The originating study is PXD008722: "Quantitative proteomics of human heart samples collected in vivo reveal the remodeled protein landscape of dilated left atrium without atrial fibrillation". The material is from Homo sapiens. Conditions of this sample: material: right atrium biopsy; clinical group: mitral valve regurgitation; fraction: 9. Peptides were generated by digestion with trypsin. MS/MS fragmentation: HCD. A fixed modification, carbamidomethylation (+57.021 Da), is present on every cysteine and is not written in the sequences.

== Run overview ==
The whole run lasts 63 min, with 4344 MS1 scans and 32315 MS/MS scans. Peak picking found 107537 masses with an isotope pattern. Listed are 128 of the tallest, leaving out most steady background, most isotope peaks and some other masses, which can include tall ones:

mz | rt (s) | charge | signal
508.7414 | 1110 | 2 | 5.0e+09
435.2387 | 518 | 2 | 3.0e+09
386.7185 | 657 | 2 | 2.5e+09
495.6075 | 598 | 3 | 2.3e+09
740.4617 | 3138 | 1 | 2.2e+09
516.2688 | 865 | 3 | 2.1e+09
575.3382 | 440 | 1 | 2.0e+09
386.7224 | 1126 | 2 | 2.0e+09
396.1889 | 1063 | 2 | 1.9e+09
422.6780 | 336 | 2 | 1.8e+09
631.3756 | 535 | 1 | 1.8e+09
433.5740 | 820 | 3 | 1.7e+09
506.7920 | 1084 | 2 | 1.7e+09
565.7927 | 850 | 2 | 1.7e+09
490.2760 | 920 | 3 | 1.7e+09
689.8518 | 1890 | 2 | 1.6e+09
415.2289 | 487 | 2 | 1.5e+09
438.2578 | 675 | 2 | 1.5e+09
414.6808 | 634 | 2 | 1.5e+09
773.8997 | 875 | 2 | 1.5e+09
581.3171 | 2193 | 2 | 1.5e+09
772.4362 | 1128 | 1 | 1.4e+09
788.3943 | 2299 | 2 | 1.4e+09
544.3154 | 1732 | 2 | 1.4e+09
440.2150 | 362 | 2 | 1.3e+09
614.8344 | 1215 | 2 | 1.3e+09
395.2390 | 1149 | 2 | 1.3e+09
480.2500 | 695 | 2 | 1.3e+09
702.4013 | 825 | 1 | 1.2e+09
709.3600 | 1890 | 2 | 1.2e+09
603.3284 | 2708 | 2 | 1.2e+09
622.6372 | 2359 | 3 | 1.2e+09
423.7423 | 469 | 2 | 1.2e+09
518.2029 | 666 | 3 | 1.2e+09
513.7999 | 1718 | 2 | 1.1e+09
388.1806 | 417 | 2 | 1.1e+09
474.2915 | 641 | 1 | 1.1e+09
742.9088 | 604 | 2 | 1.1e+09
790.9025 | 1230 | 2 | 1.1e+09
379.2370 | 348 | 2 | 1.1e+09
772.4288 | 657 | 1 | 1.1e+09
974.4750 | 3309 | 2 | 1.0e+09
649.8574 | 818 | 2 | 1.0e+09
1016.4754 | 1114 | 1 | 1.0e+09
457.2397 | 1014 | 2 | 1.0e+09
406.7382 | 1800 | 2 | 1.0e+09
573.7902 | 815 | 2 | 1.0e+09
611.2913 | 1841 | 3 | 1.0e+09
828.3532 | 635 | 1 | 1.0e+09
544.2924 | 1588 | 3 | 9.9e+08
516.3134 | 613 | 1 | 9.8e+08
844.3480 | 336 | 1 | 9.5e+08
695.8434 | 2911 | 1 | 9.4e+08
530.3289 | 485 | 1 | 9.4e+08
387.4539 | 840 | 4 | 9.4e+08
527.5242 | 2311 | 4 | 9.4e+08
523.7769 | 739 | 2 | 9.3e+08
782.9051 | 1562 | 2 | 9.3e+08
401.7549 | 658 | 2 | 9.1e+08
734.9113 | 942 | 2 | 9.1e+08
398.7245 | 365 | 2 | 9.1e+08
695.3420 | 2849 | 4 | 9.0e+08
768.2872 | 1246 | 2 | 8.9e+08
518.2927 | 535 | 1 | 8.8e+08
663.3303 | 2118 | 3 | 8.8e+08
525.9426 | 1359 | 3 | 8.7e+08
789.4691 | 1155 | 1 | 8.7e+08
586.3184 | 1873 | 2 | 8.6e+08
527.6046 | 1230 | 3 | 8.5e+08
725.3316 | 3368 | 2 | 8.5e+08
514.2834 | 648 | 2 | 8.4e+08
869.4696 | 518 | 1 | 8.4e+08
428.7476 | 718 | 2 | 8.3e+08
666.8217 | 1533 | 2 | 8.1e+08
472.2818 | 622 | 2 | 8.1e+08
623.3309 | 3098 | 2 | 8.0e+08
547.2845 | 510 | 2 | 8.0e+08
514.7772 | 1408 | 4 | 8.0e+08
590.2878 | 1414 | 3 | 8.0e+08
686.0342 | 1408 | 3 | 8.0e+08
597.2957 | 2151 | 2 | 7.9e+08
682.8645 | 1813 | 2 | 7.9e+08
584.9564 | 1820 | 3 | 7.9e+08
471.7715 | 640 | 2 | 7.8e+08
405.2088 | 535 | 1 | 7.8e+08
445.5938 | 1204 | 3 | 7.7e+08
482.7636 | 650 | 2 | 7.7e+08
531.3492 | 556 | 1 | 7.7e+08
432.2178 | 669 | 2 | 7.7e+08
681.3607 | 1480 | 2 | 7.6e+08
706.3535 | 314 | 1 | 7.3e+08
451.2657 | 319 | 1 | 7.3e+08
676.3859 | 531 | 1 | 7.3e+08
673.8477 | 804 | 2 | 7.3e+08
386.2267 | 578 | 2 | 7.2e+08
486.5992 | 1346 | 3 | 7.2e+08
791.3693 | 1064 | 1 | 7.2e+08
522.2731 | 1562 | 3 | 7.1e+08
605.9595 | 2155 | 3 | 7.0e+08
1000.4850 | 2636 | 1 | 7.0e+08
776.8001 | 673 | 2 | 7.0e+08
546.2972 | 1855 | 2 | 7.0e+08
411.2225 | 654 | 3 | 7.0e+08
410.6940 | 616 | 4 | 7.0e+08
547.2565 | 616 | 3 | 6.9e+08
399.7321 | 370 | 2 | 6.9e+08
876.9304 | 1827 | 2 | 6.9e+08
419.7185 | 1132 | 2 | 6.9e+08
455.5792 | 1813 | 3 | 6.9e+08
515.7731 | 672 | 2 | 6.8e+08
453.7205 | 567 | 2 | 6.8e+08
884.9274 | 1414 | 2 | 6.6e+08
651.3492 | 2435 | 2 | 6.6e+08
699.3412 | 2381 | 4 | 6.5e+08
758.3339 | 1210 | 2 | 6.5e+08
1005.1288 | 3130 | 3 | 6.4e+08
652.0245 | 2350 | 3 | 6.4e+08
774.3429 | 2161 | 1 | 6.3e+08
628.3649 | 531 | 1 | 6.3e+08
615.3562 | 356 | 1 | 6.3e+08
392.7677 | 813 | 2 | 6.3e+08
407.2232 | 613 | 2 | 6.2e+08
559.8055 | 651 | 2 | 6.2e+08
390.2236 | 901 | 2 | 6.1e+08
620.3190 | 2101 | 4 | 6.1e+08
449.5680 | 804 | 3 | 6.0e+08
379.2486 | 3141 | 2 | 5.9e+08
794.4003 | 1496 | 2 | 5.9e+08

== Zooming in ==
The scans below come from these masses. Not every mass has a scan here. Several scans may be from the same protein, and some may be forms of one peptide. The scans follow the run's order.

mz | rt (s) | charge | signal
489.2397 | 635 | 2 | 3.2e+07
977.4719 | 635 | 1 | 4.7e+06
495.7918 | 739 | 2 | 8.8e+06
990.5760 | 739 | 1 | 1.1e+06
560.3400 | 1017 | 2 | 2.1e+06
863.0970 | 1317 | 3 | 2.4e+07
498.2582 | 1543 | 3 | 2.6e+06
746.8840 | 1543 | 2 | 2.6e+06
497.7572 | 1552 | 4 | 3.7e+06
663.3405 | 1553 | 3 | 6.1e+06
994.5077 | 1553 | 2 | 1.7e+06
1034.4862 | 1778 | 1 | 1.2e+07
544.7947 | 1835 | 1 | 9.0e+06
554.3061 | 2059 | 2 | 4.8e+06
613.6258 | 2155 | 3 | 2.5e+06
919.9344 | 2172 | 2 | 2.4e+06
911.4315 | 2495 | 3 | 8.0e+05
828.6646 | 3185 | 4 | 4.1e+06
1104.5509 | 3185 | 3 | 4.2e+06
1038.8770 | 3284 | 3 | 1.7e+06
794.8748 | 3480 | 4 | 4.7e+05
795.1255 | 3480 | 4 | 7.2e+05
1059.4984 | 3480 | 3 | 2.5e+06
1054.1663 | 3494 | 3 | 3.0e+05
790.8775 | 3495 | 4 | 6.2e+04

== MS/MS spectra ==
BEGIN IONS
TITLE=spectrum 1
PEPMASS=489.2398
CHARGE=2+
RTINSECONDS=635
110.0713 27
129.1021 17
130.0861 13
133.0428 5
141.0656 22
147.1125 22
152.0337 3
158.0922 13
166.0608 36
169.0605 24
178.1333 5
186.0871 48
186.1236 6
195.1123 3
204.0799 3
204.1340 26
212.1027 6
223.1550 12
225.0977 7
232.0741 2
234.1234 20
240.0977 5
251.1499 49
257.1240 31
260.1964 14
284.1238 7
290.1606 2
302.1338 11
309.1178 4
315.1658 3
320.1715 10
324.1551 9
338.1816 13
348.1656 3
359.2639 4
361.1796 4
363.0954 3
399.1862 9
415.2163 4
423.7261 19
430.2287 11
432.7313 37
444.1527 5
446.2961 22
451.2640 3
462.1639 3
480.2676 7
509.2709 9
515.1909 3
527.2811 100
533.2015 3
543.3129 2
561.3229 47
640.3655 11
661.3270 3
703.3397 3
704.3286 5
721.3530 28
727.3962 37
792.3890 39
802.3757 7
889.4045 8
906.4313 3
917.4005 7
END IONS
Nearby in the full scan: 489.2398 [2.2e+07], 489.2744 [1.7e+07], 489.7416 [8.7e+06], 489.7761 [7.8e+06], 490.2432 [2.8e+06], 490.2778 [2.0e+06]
What each peak is:
  147.1125 y1 +K
  260.1964 y2 +I
  359.2639 y3 +V
  446.2961 y4 +S
  561.3229 y5 +N(+0.98)
  721.3530 y6 +C
  361.1796 y6++
  792.3890 y7 +A
  906.4313 y8 +N
  186.0871 b2 +AN
  257.1240 b3 +A
  129.1021 y1-H2O
  130.0861 y1-NH3
  543.3129 y5-H2O
  703.3397 y6-H2O
  704.3286 y6-NH3
  889.4045 y8-NH3
  169.0605 b2-NH3
  240.0977 b3-NH3
  158.0922 a2
  284.1238 N(+0.98)SV-H2O internal
  302.1338 N(+0.98)SV internal
  363.0954 CN(+0.98)S internal
  415.2163 N(+0.98)SVI internal
  462.1639 CN(+0.98)SV internal
  133.0428 immonium C(cam)
Peptide call: ANACN(+0.98)SVIK
Match probability: 99%
Competing matches: nothing close
From: Sarcoplasmic/endoplasmic reticulum calcium ATPase 2 (ATP2A2, P16615)

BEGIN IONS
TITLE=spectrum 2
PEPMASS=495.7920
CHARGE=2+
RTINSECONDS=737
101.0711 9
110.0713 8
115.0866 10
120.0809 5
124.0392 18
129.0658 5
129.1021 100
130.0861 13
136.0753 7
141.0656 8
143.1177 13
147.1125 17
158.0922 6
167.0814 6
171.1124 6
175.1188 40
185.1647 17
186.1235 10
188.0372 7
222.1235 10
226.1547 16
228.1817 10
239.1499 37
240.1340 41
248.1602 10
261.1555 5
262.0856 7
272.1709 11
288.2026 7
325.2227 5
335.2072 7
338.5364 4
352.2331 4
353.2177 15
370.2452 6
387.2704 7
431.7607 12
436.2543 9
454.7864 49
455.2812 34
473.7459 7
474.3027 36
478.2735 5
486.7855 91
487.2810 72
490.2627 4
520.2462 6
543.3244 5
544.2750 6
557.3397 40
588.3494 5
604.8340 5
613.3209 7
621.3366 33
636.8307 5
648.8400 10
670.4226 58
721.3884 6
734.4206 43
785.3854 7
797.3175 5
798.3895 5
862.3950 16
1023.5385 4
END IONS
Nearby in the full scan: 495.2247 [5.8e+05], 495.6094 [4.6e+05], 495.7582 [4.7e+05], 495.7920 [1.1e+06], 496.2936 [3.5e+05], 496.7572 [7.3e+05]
What each peak is:
  175.1188 y1 +R
  288.2026 y2 +I
  387.2704 y3 +V
  474.3027 y4 +S
  621.3366 y5 +M(+15.99)
  734.4206 y6 +I
  431.7607 y7++ +K
  370.2452 b3 +QKI
  158.0922 y1-NH3
  557.3397 y5-CH4SO
  670.4226 y6-CH4SO
  239.1499 b2-H2O
  240.1340 b2-NH3
  352.2331 b3-H2O
  353.2177 b3-NH3
  101.0711 a1
  486.7855 precursor-H2O++
  487.2810 precursor-NH3++
Peptide call: QKIM(+15.99)SVIR
Match probability: 99%
Competing matches: nothing close
From: Sarcoplasmic/endoplasmic reticulum calcium ATPase 2 (ATP2A2, P16615)

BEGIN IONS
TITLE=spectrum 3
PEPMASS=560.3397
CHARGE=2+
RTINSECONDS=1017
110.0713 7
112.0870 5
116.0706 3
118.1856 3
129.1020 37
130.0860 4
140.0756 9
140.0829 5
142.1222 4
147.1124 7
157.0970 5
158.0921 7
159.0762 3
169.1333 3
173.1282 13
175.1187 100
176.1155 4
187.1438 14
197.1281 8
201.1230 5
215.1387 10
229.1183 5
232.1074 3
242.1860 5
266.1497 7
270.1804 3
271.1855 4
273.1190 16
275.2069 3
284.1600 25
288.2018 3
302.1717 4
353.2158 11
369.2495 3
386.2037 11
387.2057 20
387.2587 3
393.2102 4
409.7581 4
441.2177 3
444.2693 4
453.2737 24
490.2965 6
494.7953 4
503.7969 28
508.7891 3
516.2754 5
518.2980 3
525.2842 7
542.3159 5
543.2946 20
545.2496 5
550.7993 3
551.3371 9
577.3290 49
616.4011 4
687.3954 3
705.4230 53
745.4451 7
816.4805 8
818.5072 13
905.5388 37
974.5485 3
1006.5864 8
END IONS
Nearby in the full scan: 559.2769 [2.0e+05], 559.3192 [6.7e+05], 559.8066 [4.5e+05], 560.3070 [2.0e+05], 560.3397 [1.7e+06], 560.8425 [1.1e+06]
What each peak is:
  175.1187 y1 +R
  288.2018 y2 +L
  490.2965 y4 +TT
  577.3290 y5 +S
  705.4230 y6 +K
  353.2158 y6++
  818.5072 y7 +I
  409.7581 y7++
  905.5388 y8 +S
  453.2737 y8++
  1006.5864 y9 +T
  503.7969 y9++
  215.1387 b2 +LT
  302.1717 b3 +S
  158.0921 y1-NH3
  444.2693 y8-H2O++
  494.7953 y9-H2O++
  197.1281 b2-H2O
  284.1600 b3-H2O
  187.1438 a2
  551.3371 precursor-H2O++
  173.1282 SI-CO internal
  201.1230 SI internal
  242.1860 IK internal
  112.0870 immonium R-NH3
Peptide call: LTSIKSTTLR
Match probability: 99%
Competing matches: nothing close
From: Sarcoplasmic/endoplasmic reticulum calcium ATPase 2 (ATP2A2, P16615)

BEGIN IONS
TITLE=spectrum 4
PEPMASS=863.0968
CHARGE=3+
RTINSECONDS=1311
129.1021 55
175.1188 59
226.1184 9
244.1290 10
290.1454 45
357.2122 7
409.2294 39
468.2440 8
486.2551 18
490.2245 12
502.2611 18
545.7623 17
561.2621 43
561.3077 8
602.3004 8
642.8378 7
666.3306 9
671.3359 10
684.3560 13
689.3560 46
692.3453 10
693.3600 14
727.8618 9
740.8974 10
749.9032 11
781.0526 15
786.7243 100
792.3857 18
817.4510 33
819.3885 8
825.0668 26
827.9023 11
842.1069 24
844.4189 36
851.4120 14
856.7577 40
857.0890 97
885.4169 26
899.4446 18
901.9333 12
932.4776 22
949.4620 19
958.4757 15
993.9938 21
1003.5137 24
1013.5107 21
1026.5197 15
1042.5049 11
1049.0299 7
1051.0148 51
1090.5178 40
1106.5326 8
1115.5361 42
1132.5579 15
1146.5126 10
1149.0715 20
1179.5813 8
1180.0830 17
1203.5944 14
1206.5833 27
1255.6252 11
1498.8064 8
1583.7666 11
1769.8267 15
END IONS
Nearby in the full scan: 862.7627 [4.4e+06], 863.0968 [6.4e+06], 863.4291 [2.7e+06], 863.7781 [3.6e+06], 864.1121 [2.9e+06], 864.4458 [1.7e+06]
What each peak is: no assignments
Peptide call: unknown

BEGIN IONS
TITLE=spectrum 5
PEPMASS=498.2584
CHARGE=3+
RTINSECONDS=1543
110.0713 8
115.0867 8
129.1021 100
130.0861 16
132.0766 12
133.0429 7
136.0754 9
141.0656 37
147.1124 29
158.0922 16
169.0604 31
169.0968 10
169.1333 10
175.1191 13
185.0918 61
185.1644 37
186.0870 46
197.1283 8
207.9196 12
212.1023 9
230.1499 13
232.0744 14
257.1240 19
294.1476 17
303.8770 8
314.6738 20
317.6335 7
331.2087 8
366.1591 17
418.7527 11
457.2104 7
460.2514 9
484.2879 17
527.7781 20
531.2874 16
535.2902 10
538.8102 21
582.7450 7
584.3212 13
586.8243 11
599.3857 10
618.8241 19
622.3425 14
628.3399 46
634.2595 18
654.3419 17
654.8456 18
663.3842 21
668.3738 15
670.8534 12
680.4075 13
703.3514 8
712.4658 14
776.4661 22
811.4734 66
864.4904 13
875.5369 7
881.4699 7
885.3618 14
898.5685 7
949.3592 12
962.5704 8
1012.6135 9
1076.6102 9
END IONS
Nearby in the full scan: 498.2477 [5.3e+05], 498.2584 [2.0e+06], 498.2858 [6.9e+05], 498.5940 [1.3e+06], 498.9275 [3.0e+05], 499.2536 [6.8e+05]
Against scan 1, the neutral mass is about 515.29 Da heavier. The peaks in common include that scan's b2, b3 and y1. Shifted by that mass, divided by the ion's charge: that scan's y5 to 1076.6102 (y9 here), y6++ to 618.8241 (y10++ here).
What each peak is:
  147.1124 y1 +K
  294.1476 y2 +M(+15.99)
  535.2902 y4 +QL
  663.3842 y5 +K
  776.4661 y6 +I
  875.5369 y7 +V
  962.5704 y8 +S
  1076.6102 y9 +N
  538.8102 y9++
  618.8241 y10++ +C
  654.3419 y11++ +A
  186.0870 b2 +AN
  257.1240 b3 +A
  129.1021 y1-H2O
  130.0861 y1-NH3
  230.1499 y2-CH4SO
  599.3857 y5-CH4SO
  712.4658 y6-CH4SO
  898.5685 y8-CH4SO
  1012.6135 y9-CH4SO
  586.8243 y10-CH4SO++
  622.3425 y11-CH4SO++
  169.0604 b2-NH3
  158.0922 a2
  133.0429 immonium C(cam)
  654.8456 y11++ isotope
Peptide call: ANACNSVIKQLM(+15.99)K
Match probability: 99%
Competing matches: nothing close
From: Sarcoplasmic/endoplasmic reticulum calcium ATPase 2 (ATP2A2, P16615)

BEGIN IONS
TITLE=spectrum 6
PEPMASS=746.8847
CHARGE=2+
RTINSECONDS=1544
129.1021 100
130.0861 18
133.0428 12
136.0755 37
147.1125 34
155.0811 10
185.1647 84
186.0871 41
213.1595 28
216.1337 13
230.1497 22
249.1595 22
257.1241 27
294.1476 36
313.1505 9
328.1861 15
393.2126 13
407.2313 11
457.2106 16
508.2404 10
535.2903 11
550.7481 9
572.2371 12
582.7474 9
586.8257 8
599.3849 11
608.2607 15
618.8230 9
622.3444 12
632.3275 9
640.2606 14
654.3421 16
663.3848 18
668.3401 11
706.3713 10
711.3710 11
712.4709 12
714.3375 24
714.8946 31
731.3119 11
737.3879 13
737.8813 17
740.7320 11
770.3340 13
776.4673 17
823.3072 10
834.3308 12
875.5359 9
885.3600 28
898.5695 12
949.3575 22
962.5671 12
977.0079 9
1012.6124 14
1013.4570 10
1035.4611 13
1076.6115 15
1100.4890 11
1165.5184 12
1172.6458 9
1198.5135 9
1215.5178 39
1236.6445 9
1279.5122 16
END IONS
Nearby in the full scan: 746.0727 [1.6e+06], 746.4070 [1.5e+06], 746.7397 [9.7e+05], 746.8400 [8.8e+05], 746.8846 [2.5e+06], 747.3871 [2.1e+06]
Same neutral mass as scan 5, in a different charge state and at about the same time. The peaks in common include scan 5's y4, y5, y6, y7, y8, y9, y10++ and y11++.
What each peak is:
  147.1125 y1 +K
  294.1476 y2 +M(+15.99)
  407.2313 y3 +L
  535.2903 y4 +Q
  663.3848 y5 +K
  776.4673 y6 +I
  875.5359 y7 +V
  962.5671 y8 +S
  1076.6115 y9 +N
  1236.6445 y10 +C
  618.8230 y10++
  654.3421 y11++ +A
  711.3710 y12++ +N
  186.0871 b2 +AN
  257.1241 b3 +A
  129.1021 y1-H2O
  130.0861 y1-NH3
  230.1497 y2-CH4SO
  599.3849 y5-CH4SO
  712.4709 y6-CH4SO
  898.5695 y8-CH4SO
  1012.6124 y9-CH4SO
  1172.6458 y10-CH4SO
  586.8257 y10-CH4SO++
  622.3444 y11-CH4SO++
  737.8813 precursor-H2O++
  133.0428 immonium C(cam)
Peptide call: ANACNSVIKQLM(+15.99)K
Match probability: 99%
Competing matches: nothing close
From: Sarcoplasmic/endoplasmic reticulum calcium ATPase 2 (ATP2A2, P16615)

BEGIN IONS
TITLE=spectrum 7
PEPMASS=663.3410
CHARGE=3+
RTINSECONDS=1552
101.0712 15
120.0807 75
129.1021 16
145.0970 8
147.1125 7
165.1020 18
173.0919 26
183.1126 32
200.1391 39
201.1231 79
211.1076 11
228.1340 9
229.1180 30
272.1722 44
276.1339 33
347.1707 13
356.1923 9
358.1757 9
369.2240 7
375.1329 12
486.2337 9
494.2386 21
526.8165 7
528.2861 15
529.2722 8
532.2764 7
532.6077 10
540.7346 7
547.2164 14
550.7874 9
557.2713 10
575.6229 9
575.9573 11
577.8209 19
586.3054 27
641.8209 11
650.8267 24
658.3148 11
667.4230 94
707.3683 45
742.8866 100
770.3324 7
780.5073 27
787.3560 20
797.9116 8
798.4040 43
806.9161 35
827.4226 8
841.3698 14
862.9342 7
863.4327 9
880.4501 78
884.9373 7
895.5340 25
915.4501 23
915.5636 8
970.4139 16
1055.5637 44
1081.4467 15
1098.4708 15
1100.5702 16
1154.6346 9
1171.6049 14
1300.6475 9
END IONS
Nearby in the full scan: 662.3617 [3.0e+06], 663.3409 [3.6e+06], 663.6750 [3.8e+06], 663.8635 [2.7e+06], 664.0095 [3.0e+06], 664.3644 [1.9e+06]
What each peak is:
  272.1722 y2 +PR
  529.2722 y4 +QE
  658.3148 y5 +E
  787.3560 y6 +E
  915.4501 y7 +K
  1100.5702 y9 +GK
  550.7874 y9++
  1171.6049 y10 +A
  586.3054 y10++
  1300.6475 y11 +E
  650.8267 y11++
  707.3683 y12++ +L
  742.8866 y13++ +A
  806.9161 y14++ +Q
  880.4501 y15++ +F
  229.1180 b2 +EV
  770.3324 y6-NH3
  641.8209 y11-H2O++
  797.9116 y14-H2O++
  798.4040 y14-NH3++
  211.1076 b2-H2O
  358.1757 b3-H2O
  486.2337 b4-H2O
  557.2713 b5-H2O
  201.1231 a2
  276.1339 FQ internal
  347.1707 FQA internal
  101.0712 immonium Q
  120.0807 immonium F
Peptide call: EVFQALEAGKKEEQEPR
Match probability: 99%
Competing matches: nothing close
From: Xin actin-binding repeat-containing protein 1 (XIRP1, Q702N8)
Likely co-fragmented peptide: TAVCDIPPRGLK (2+, m/z 663.86): y1 147.1125, b2 173.0919, b5 547.2164, y6 667.4230, y7 780.5073, y8 895.5340, y9 1055.5637, y10 1154.6346

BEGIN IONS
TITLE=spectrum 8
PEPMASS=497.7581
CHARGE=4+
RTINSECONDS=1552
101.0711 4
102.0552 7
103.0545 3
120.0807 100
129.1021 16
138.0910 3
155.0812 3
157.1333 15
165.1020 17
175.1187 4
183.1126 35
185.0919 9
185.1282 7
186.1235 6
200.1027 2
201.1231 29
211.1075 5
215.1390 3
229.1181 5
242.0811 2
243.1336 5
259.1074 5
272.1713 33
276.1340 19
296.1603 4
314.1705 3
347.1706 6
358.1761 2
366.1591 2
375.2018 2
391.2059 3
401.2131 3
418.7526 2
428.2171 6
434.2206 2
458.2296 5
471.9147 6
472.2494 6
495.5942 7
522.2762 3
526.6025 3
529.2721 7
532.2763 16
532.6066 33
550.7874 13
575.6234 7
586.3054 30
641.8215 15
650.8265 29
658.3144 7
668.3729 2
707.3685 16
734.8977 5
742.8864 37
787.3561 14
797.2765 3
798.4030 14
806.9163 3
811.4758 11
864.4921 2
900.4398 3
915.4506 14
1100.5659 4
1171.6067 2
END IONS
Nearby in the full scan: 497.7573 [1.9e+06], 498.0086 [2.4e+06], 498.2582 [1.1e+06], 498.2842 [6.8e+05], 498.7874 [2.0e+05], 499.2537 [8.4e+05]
The same neutral mass as scan 7, at another charge and at about the same time. The peaks in common include that scan's y9, y9++, y10, y10++, y11++, y12++, y13++ and y14++.
What each peak is:
  175.1187 y1 +R
  272.1713 y2 +P
  401.2131 y3 +E
  529.2721 y4 +Q
  658.3144 y5 +E
  787.3561 y6 +E
  915.4506 y7 +K
  458.2296 y7++
  522.2762 y8++ +K
  1100.5659 y9 +G
  550.7874 y9++
  1171.6067 y10 +A
  586.3054 y10++
  391.2059 y10+++
  650.8265 y11++ +E
  434.2206 y11+++
  707.3685 y12++ +L
  471.9147 y12+++
  742.8864 y13++ +A
  495.5942 y13+++
  806.9163 y14++ +Q
  229.1181 b2 +EV
  641.8215 y11-H2O++
  798.4030 y14-NH3++
  211.1075 b2-H2O
  358.1761 b3-H2O
  102.0552 a1
  201.1231 a2
  157.1333 AL-CO internal
  185.1282 AL internal
  186.1235 GK internal
  200.1027 QA internal
  215.1390 LE-CO internal
  243.1336 LE internal
  276.1340 FQ internal
  296.1603 ALE-H2O internal
  314.1705 ALE internal
  347.1706 FQA internal
  375.2018 VFQ internal
  101.0711 immonium Q
  120.0807 immonium F
  472.2494 y12+++ isotope
Peptide call: EVFQALEAGKKEEQEPR
Match probability: 99%
Competing matches: nothing close
From: Xin actin-binding repeat-containing protein 1 (XIRP1, Q702N8)

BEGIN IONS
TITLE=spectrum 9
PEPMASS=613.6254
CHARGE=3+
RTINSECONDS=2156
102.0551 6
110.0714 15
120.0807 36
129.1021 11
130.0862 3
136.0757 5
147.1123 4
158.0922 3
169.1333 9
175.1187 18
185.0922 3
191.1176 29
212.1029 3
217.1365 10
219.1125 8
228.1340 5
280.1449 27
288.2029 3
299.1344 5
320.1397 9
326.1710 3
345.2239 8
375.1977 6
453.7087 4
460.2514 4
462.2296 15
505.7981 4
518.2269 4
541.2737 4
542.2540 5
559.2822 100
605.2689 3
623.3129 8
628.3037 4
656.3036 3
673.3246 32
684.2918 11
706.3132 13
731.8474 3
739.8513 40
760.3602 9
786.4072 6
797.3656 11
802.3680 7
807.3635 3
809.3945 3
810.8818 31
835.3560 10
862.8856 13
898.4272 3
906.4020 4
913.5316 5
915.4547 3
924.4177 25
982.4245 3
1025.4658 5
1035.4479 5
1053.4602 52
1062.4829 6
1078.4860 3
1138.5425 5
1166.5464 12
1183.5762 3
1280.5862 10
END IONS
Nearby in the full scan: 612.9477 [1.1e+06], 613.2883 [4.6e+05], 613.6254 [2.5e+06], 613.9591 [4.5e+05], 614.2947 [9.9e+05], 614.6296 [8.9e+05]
What each peak is:
  175.1187 y1 +R
  375.1977 y3 +AQ(+0.98)
  462.2296 y4 +S
  559.2822 y5 +P
  280.1449 y5++
  673.3246 y6 +N
  786.4072 y7 +L
  915.4547 y8 +E
  731.8474 y12++
  760.3602 y13++ +G
  810.8818 y14++ +T
  219.1125 b2 +AF
  809.3945 b7
  924.4177 b8 +D
  1053.4602 b9 +E
  1166.5464 b10 +L
  1280.5862 b11 +N
  158.0922 y1-NH3
  541.2737 y5-H2O
  542.2540 y5-NH3
  656.3036 y6-NH3
  898.4272 y8-NH3
  802.3680 y14-NH3++
  906.4020 b8-H2O
  453.7087 b8-H2O++
  1035.4479 b9-H2O
  518.2269 b9-H2O++
  191.1176 a2
  1025.4658 a9
  1138.5425 a10
  185.0922 PS internal
  212.1029 NP internal
  228.1340 LN internal
  299.1344 NPS internal
  102.0551 immonium E
  120.0807 immonium F
Peptide call: AFTGREFDELNPSAQ(+0.98)R
Match probability: 98%
Competing matches: nothing close
From: Sarcoplasmic/endoplasmic reticulum calcium ATPase 2 (ATP2A2, P16615)

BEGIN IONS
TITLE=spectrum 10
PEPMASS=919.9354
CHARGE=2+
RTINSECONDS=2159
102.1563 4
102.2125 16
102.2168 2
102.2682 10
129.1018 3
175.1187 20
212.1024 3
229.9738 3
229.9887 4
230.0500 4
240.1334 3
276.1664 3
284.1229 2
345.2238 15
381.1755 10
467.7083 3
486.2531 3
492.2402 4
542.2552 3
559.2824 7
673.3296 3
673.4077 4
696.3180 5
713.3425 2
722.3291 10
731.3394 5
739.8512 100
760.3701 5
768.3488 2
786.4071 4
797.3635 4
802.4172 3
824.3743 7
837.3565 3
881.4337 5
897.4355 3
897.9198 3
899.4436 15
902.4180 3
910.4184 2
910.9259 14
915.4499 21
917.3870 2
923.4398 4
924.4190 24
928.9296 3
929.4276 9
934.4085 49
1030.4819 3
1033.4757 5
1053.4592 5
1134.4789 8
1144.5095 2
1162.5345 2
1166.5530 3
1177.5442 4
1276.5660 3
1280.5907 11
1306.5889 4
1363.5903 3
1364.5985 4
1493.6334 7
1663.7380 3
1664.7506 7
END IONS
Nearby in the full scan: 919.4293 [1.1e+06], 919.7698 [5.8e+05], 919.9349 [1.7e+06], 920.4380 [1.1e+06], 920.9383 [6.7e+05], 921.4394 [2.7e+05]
The same neutral mass as scan 9, in a different charge state and at about the same time. The peaks in common include scan 9's b9, b10, b11, y1, y5, y6, y7 and y8.
What each peak is:
  175.1187 y1 +R
  559.2824 y5
  673.3296 y6 +N
  786.4071 y7 +L
  915.4499 y8 +E
  1030.4819 y9 +D
  1177.5442 y10 +F
  1306.5889 y11 +E
  924.4190 b8
  1053.4592 b9 +E
  1166.5530 b10 +L
  1280.5907 b11 +N
  768.3488 b14++ +PSA
  1664.7506 b15 +Q(+0.98)
  542.2552 y5-NH3
  897.4355 y8-H2O
  824.3743 b15-NH3++
  910.9259 precursor-H2O++
Peptide call: AFTGREFDELNPSAQ(+0.98)R
Match probability: 98%
Competing matches: nothing close
From: Sarcoplasmic/endoplasmic reticulum calcium ATPase 2 (ATP2A2, P16615)

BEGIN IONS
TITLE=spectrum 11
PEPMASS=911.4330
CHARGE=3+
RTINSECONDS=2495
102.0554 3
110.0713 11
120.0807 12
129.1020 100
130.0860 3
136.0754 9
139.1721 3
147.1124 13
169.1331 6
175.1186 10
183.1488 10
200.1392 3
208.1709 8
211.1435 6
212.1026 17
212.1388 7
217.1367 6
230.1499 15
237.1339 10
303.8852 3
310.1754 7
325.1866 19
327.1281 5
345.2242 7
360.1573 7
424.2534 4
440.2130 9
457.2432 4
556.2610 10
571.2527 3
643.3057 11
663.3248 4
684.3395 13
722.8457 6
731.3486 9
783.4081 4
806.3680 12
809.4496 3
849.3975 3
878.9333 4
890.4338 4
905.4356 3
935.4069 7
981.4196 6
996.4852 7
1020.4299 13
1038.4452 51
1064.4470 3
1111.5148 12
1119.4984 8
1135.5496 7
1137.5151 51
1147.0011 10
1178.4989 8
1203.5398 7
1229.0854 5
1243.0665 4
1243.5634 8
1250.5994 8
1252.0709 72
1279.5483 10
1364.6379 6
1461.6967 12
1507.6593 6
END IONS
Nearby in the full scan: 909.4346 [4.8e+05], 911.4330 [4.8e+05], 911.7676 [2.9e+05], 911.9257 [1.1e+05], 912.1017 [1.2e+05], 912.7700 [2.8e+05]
What each peak is:
  147.1124 y1 +K
  310.1754 y2 +Y
  457.2432 y3 +F
  643.3057 y5 +GE
  806.3680 y6 +Y
  935.4069 y7 +E
  1064.4470 y8 +E
  1178.4989 y9 +N
  1279.5483 y10 +T
  1507.6593 y12 +DI
  1147.0011 y18++
  1203.5398 y19++ +I
  1252.0709 y20++ +P
  230.1499 b2 +TK
  129.1020 y1-H2O
  130.0860 y1-NH3
  440.2130 y3-NH3
  1243.0665 y20-H2O++
  1243.5634 y20-NH3++
  212.1388 b2-H2O
  890.4338 b15-H2O++
  905.4356 precursor-H2O+++
  327.1281 NPD internal
  102.0554 immonium E
  120.0807 immonium F
  136.0754 immonium Y
Peptide call: TKPIW(+15.99)TRNPDDITNEEYGEFYK
Match probability: 60%
Competing matches: TKPIWTRNP(+15.99)DDITNEEYGEFYK, 5%
Same sequence; the site is what is uncertain.
From: Heat shock protein HSP 90-alpha (HSP90AA1, P07900), if the peptide is right

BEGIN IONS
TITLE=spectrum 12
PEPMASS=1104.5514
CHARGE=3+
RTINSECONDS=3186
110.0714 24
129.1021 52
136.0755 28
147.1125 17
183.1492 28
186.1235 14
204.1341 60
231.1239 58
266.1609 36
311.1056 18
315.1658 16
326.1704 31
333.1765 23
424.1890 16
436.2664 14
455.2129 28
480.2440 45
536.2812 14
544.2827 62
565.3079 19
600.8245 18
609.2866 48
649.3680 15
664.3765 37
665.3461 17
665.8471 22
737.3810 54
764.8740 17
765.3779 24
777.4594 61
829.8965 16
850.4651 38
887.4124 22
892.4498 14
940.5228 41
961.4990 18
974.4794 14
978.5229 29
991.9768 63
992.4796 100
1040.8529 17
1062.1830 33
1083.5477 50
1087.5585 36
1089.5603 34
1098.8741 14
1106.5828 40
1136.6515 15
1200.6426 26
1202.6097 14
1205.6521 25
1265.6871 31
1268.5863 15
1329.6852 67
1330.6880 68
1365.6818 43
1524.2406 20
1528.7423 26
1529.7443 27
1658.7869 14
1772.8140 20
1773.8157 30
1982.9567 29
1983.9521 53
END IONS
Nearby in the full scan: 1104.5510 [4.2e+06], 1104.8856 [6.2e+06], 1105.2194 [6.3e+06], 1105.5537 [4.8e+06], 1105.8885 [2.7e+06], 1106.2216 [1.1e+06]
What each peak is:
  147.1125 y1 +K
  204.1341 y2 +G
  333.1765 y3 +E
  480.2440 y4 +F
  609.2866 y5 +E
  737.3810 y6 +K
  850.4651 y7 +L
  978.5229 y8 +Q
  1106.5828 y9 +Q
  1205.6521 y10 +V
  1365.6818 y11 +C
  1528.7423 y12 +Y
  764.8740 y12++
  1772.8140 y14 +DE
  1982.9567 y16 +PI
  991.9768 y16++
  266.1609 b2 +KH
  436.2664 b4 +GL
  565.3079 b5 +E
  664.3765 b6 +V
  777.4594 b7 +I
  940.5228 b8 +Y
  1087.5585 b9 +M(+15.99)
  544.2827 b9++
  1200.6426 b10 +I
  600.8245 b10++
  1329.6852 b11 +E
  665.3461 b11++
  892.4498 b15++
  129.1021 y1-H2O
  186.1235 y2-H2O
  315.1658 y3-H2O
  961.4990 y8-NH3
  1089.5603 y9-NH3
  1136.6515 b10-CH4SO
  1265.6871 b11-CH4SO
  1098.8741 precursor-NH3+++
  311.1056 YM(+15.99) internal
  326.1704 PID internal
  424.1890 IYM(+15.99) internal
  455.2129 EPID internal
  110.0714 immonium H
  136.0755 immonium Y
  665.8471 b11++ isotope
  765.3779 y12++ isotope
  992.4796 y16++ isotope
  1330.6880 b11 isotope
  1529.7443 y12 isotope
  1773.8157 y14 isotope
  1983.9521 y16 isotope
Peptide call: KHGLEVIYM(+15.99)IEPIDEYCVQQLKEFEGK
Match probability: 99%
Competing matches: nothing close
From: Heat shock protein HSP 90-alpha (HSP90AA1, P07900)

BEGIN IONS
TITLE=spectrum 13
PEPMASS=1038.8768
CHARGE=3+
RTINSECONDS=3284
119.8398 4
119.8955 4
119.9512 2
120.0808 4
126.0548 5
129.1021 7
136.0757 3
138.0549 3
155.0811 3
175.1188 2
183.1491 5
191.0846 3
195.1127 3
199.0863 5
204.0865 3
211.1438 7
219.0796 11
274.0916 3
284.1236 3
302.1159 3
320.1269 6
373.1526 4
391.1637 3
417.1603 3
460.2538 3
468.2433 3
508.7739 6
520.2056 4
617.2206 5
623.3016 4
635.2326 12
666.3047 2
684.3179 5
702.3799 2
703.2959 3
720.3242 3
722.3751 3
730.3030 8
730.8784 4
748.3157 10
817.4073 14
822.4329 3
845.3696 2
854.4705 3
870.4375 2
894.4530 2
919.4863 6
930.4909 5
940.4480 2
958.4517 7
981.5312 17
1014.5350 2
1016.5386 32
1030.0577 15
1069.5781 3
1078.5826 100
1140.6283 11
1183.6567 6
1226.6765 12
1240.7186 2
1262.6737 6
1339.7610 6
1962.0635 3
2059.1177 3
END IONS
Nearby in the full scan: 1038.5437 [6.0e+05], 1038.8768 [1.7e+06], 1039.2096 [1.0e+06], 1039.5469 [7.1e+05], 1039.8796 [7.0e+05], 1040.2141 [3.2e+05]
What each peak is:
  468.2433 y4
  822.4329 y7 +PKE
  919.4863 y8 +P
  1016.5386 y9 +P
  508.7739 y9++
  1226.6765 y11 +PL
  1339.7610 y12 +L
  1962.0635 y18
  981.5312 y18++
  2059.1177 y19 +P
  1030.0577 y19++
  1078.5826 y20++ +P
  1183.6567 y22++ +PL
  219.0796 b2 +M(+15.99)A
  320.1269 b3 +T
  391.1637 b4 +A
  520.2056 b5 +E
  635.2326 b6 +D
  748.3157 b7 +L
  845.3696 b8 +P
  958.4517 b9 +L
  129.1021 y1-H2O
  1069.5781 y20-H2O++
  155.0811 b2-CH4SO
  302.1159 b3-H2O
  373.1526 b4-H2O
  617.2206 b6-H2O
  684.3179 b7-CH4SO
  730.3030 b7-H2O
  894.4530 b9-CH4SO
  940.4480 b9-H2O
  191.0846 a2
  720.3242 a7
  183.1491 LP-CO internal
  195.1127 PP internal
  211.1438 LP internal
  417.1603 TAED internal
  460.2538 PPPPA internal
  623.3016 PPALED internal
  120.0808 immonium F
Peptide call: M(+15.99)ATAEDLPLPPPPALEDLPLPPPKESFSK as its M+1 isotope
Match probability: 99%
Competing matches: nothing close
From: Xin actin-binding repeat-containing protein 1 (XIRP1, Q702N8)

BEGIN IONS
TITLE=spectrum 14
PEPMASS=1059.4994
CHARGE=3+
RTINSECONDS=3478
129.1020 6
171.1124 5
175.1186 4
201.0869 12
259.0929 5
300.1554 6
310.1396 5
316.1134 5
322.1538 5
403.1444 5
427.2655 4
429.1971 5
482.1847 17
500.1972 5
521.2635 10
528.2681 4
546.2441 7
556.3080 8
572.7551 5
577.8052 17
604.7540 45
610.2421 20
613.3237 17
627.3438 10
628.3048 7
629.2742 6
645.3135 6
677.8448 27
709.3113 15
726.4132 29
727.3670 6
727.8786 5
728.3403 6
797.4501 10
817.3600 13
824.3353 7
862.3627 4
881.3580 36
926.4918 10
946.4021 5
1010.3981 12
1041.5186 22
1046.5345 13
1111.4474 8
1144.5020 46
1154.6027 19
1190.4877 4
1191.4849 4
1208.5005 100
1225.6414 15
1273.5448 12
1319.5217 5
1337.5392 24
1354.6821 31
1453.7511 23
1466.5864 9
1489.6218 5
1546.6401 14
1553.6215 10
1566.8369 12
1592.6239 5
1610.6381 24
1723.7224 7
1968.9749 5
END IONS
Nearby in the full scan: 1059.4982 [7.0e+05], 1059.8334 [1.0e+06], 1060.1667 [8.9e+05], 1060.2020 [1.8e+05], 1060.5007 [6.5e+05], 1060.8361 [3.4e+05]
What each peak is:
  175.1186 y1 +R
  322.1538 y2 +M(+15.99)
  482.1847 y3 +C
  610.2421 y4 +Q
  709.3113 y5 +V
  824.3353 y6 +D
  881.3580 y7 +G
  1010.3981 y8 +E
  1111.4474 y9 +T
  1208.5005 y10 +P
  604.7540 y10++
  1337.5392 y11 +E
  1466.5864 y12 +E
  1553.6215 y13 +S
  1610.6381 y14 +G
  1723.7224 y15 +L
  862.3627 y15++
  427.2655 b4
  556.3080 b5 +E
  627.3438 b6 +A
  726.4132 b7 +V
  797.4501 b8 +A
  926.4918 b9 +E
  1041.5186 b10 +D
  521.2635 b10++
  1154.6027 b11 +L
  577.8052 b11++
  1225.6414 b12 +A
  613.3237 b12++
  1354.6821 b13 +E
  677.8448 b13++
  1453.7511 b14 +V
  1566.8369 b15 +L
  1968.9749 b19
  546.2441 y4-CH4SO
  645.3135 y5-CH4SO
  817.3600 y7-CH4SO
  946.4021 y8-CH4SO
  1144.5020 y10-CH4SO
  1190.4877 y10-H2O
  1191.4849 y10-NH3
  572.7551 y10-CH4SO++
  1273.5448 y11-CH4SO
  1319.5217 y11-H2O
  1489.6218 y13-CH4SO
  1546.6401 y14-CH4SO
  1592.6239 y14-H2O
  171.1124 AV internal
  201.0869 AE internal
  259.0929 EE internal
  300.1554 EAV internal
  316.1134 AED internal
  403.1444 GSEE internal
  429.1971 AEDL internal
  500.1972 PTEGD internal
Peptide call: KNLAEAVAEDLAEVLGSEEPTEGDVQCM(+15.99)R
Match probability: 99%
Competing matches: nothing close
From: Xin actin-binding repeat-containing protein 1 (XIRP1, Q702N8)

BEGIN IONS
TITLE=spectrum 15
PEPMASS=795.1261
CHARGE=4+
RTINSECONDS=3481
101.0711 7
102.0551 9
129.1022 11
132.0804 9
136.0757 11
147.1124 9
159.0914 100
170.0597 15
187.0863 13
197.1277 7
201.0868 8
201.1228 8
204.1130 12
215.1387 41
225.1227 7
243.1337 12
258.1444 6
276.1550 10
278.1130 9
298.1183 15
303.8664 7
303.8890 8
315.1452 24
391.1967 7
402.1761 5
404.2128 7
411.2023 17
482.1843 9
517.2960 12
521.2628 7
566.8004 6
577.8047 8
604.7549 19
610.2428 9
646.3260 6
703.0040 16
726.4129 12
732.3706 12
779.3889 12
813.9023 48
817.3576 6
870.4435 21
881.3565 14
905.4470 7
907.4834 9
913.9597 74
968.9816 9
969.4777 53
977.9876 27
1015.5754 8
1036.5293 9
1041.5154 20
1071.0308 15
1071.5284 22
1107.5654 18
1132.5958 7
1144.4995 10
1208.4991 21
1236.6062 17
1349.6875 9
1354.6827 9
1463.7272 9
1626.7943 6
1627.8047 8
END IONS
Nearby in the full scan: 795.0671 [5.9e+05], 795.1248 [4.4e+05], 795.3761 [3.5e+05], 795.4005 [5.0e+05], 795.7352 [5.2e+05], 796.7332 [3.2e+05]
What each peak is:
  482.1843 y3 +CM(+15.99)R
  610.2428 y4 +Q
  881.3565 y7 +GDV
  1208.4991 y10 +PTE
  604.7549 y10++
  726.4129 b7
  1041.5154 b10 +AED
  521.2628 b10++
  577.8047 b11++ +L
  1354.6827 b13 +AE
  817.3576 y7-CH4SO
  1144.4995 y10-CH4SO
  101.0711 immonium Q
  102.0551 immonium E
Peptide call: KNLAEAVAEDLAEVLGSEEPTEGDVQCM(+15.99)R as its M+1 isotope
Match probability: 90%
Competing matches: nothing close
From: Xin actin-binding repeat-containing protein 1 (XIRP1, Q702N8)

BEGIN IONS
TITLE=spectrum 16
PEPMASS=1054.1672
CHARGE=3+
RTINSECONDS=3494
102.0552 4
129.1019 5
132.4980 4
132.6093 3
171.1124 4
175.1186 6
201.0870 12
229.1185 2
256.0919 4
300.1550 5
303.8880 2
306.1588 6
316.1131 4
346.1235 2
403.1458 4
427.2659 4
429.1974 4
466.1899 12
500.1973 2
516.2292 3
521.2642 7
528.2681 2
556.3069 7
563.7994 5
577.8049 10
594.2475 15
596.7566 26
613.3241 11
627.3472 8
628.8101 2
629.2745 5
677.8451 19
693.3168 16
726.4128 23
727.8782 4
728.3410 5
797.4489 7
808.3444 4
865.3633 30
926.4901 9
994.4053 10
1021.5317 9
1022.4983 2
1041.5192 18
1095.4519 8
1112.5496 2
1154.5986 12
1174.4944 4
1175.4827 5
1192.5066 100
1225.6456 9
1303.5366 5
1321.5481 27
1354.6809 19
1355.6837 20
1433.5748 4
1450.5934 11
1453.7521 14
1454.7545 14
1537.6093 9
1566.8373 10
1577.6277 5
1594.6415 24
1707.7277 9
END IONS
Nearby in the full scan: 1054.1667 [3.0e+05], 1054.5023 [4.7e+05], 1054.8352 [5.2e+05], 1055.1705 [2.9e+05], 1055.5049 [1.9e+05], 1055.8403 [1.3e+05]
Against scan 14, this peptide measures about 16.00 Da lighter. Recurring here: scan 14's b11++, b12, b12++, b13, b13++, b14, b15 and y1. Moved by the same mass: that scan's y2 to 306.1588, y3 to 466.1899, y4 to 594.2475, y5 to 693.3168, y6 to 808.3444.
What each peak is:
  175.1186 y1 +R
  306.1588 y2 +M
  466.1899 y3 +C
  594.2475 y4 +Q
  693.3168 y5 +V
  808.3444 y6 +D
  865.3633 y7 +G
  994.4053 y8 +E
  1095.4519 y9 +T
  1192.5066 y10 +P
  596.7566 y10++
  1321.5481 y11 +E
  1450.5934 y12 +E
  1537.6093 y13 +S
  1594.6415 y14 +G
  1707.7277 y15 +L
  427.2659 b4
  556.3069 b5 +E
  627.3472 b6 +A
  726.4128 b7 +V
  797.4489 b8 +A
  926.4901 b9 +E
  1041.5192 b10 +D
  521.2642 b10++
  1154.5986 b11 +L
  577.8049 b11++
  1225.6456 b12 +A
  613.3241 b12++
  1354.6809 b13 +E
  677.8451 b13++
  1453.7521 b14 +V
  1566.8373 b15 +L
  1174.4944 y10-H2O
  1175.4827 y10-NH3
  1303.5366 y11-H2O
  1433.5748 y12-NH3
  1577.6277 y14-NH3
  171.1124 AV internal
  201.0870 AE internal
  229.1185 DL internal
  300.1550 EAV internal
  316.1131 AED internal
  346.1235 SEE internal
  403.1458 GSEE internal
  429.1974 AEDL internal
  500.1973 PTEGD internal
  102.0552 immonium E
  1355.6837 b13 isotope
  1454.7545 b14 isotope
Peptide call: KNLAEAVAEDLAEVLGSEEPTEGDVQCMR
Match probability: 99%
Competing matches: nothing close
From: Xin actin-binding repeat-containing protein 1 (XIRP1, Q702N8)

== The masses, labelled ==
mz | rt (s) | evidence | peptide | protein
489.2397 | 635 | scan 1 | ANACN(+0.98)SVIK | ATP2A2
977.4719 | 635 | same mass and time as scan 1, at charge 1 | ANACN(+0.98)SVIK | ATP2A2
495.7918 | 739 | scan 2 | QKIM(+15.99)SVIR | ATP2A2
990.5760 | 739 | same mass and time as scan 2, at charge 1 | QKIM(+15.99)SVIR | ATP2A2
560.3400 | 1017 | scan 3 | LTSIKSTTLR | ATP2A2
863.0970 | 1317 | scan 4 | unlabelled | -
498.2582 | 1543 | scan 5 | ANACNSVIKQLM(+15.99)K | ATP2A2
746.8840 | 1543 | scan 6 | ANACNSVIKQLM(+15.99)K | ATP2A2
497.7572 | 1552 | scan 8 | EVFQALEAGKKEEQEPR | XIRP1
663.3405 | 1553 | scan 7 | EVFQALEAGKKEEQEPR | XIRP1
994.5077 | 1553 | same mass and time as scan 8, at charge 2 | EVFQALEAGKKEEQEPR | XIRP1
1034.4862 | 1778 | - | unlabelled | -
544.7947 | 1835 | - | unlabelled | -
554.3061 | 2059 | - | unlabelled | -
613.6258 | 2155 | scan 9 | AFTGREFDELNPSAQ(+0.98)R | ATP2A2
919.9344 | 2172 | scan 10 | AFTGREFDELNPSAQ(+0.98)R | ATP2A2
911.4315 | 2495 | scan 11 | TKPIW(+15.99)TRNPDDITNEEYGEFYK (uncertain) | HSP90AA1, if the peptide is right
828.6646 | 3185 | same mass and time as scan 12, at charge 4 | KHGLEVIYM(+15.99)IEPIDEYCVQQLKEFEGK | HSP90AA1
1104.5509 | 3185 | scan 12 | KHGLEVIYM(+15.99)IEPIDEYCVQQLKEFEGK | HSP90AA1
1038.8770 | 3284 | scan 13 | M(+15.99)ATAEDLPLPPPPALEDLPLPPPKESFSK as its M+1 isotope | XIRP1
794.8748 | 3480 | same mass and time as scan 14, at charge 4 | KNLAEAVAEDLAEVLGSEEPTEGDVQCM(+15.99)R | XIRP1
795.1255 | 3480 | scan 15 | KNLAEAVAEDLAEVLGSEEPTEGDVQCM(+15.99)R as its M+1 isotope | XIRP1
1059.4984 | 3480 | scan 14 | KNLAEAVAEDLAEVLGSEEPTEGDVQCM(+15.99)R | XIRP1
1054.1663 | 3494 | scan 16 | KNLAEAVAEDLAEVLGSEEPTEGDVQCMR | XIRP1
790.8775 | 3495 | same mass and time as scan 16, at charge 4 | KNLAEAVAEDLAEVLGSEEPTEGDVQCMR | XIRP1

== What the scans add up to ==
- Scans 1, 2, 3, 5, 6, 9 and 10: 5 peptides of Sarcoplasmic/endoplasmic reticulum calcium ATPase 2 (ATP2A2, P16615). These scans cover residues 165-174, 468-480, 542-549 and 651-666 of its 1042 residues.
- Scans 7, 8, 13, 14, 15 and 16: 3 peptides of Xin actin-binding repeat-containing protein 1 (XIRP1, Q702N8). These scans cover residues 16-44, 67-95 and 698-714 of its 1843 residues.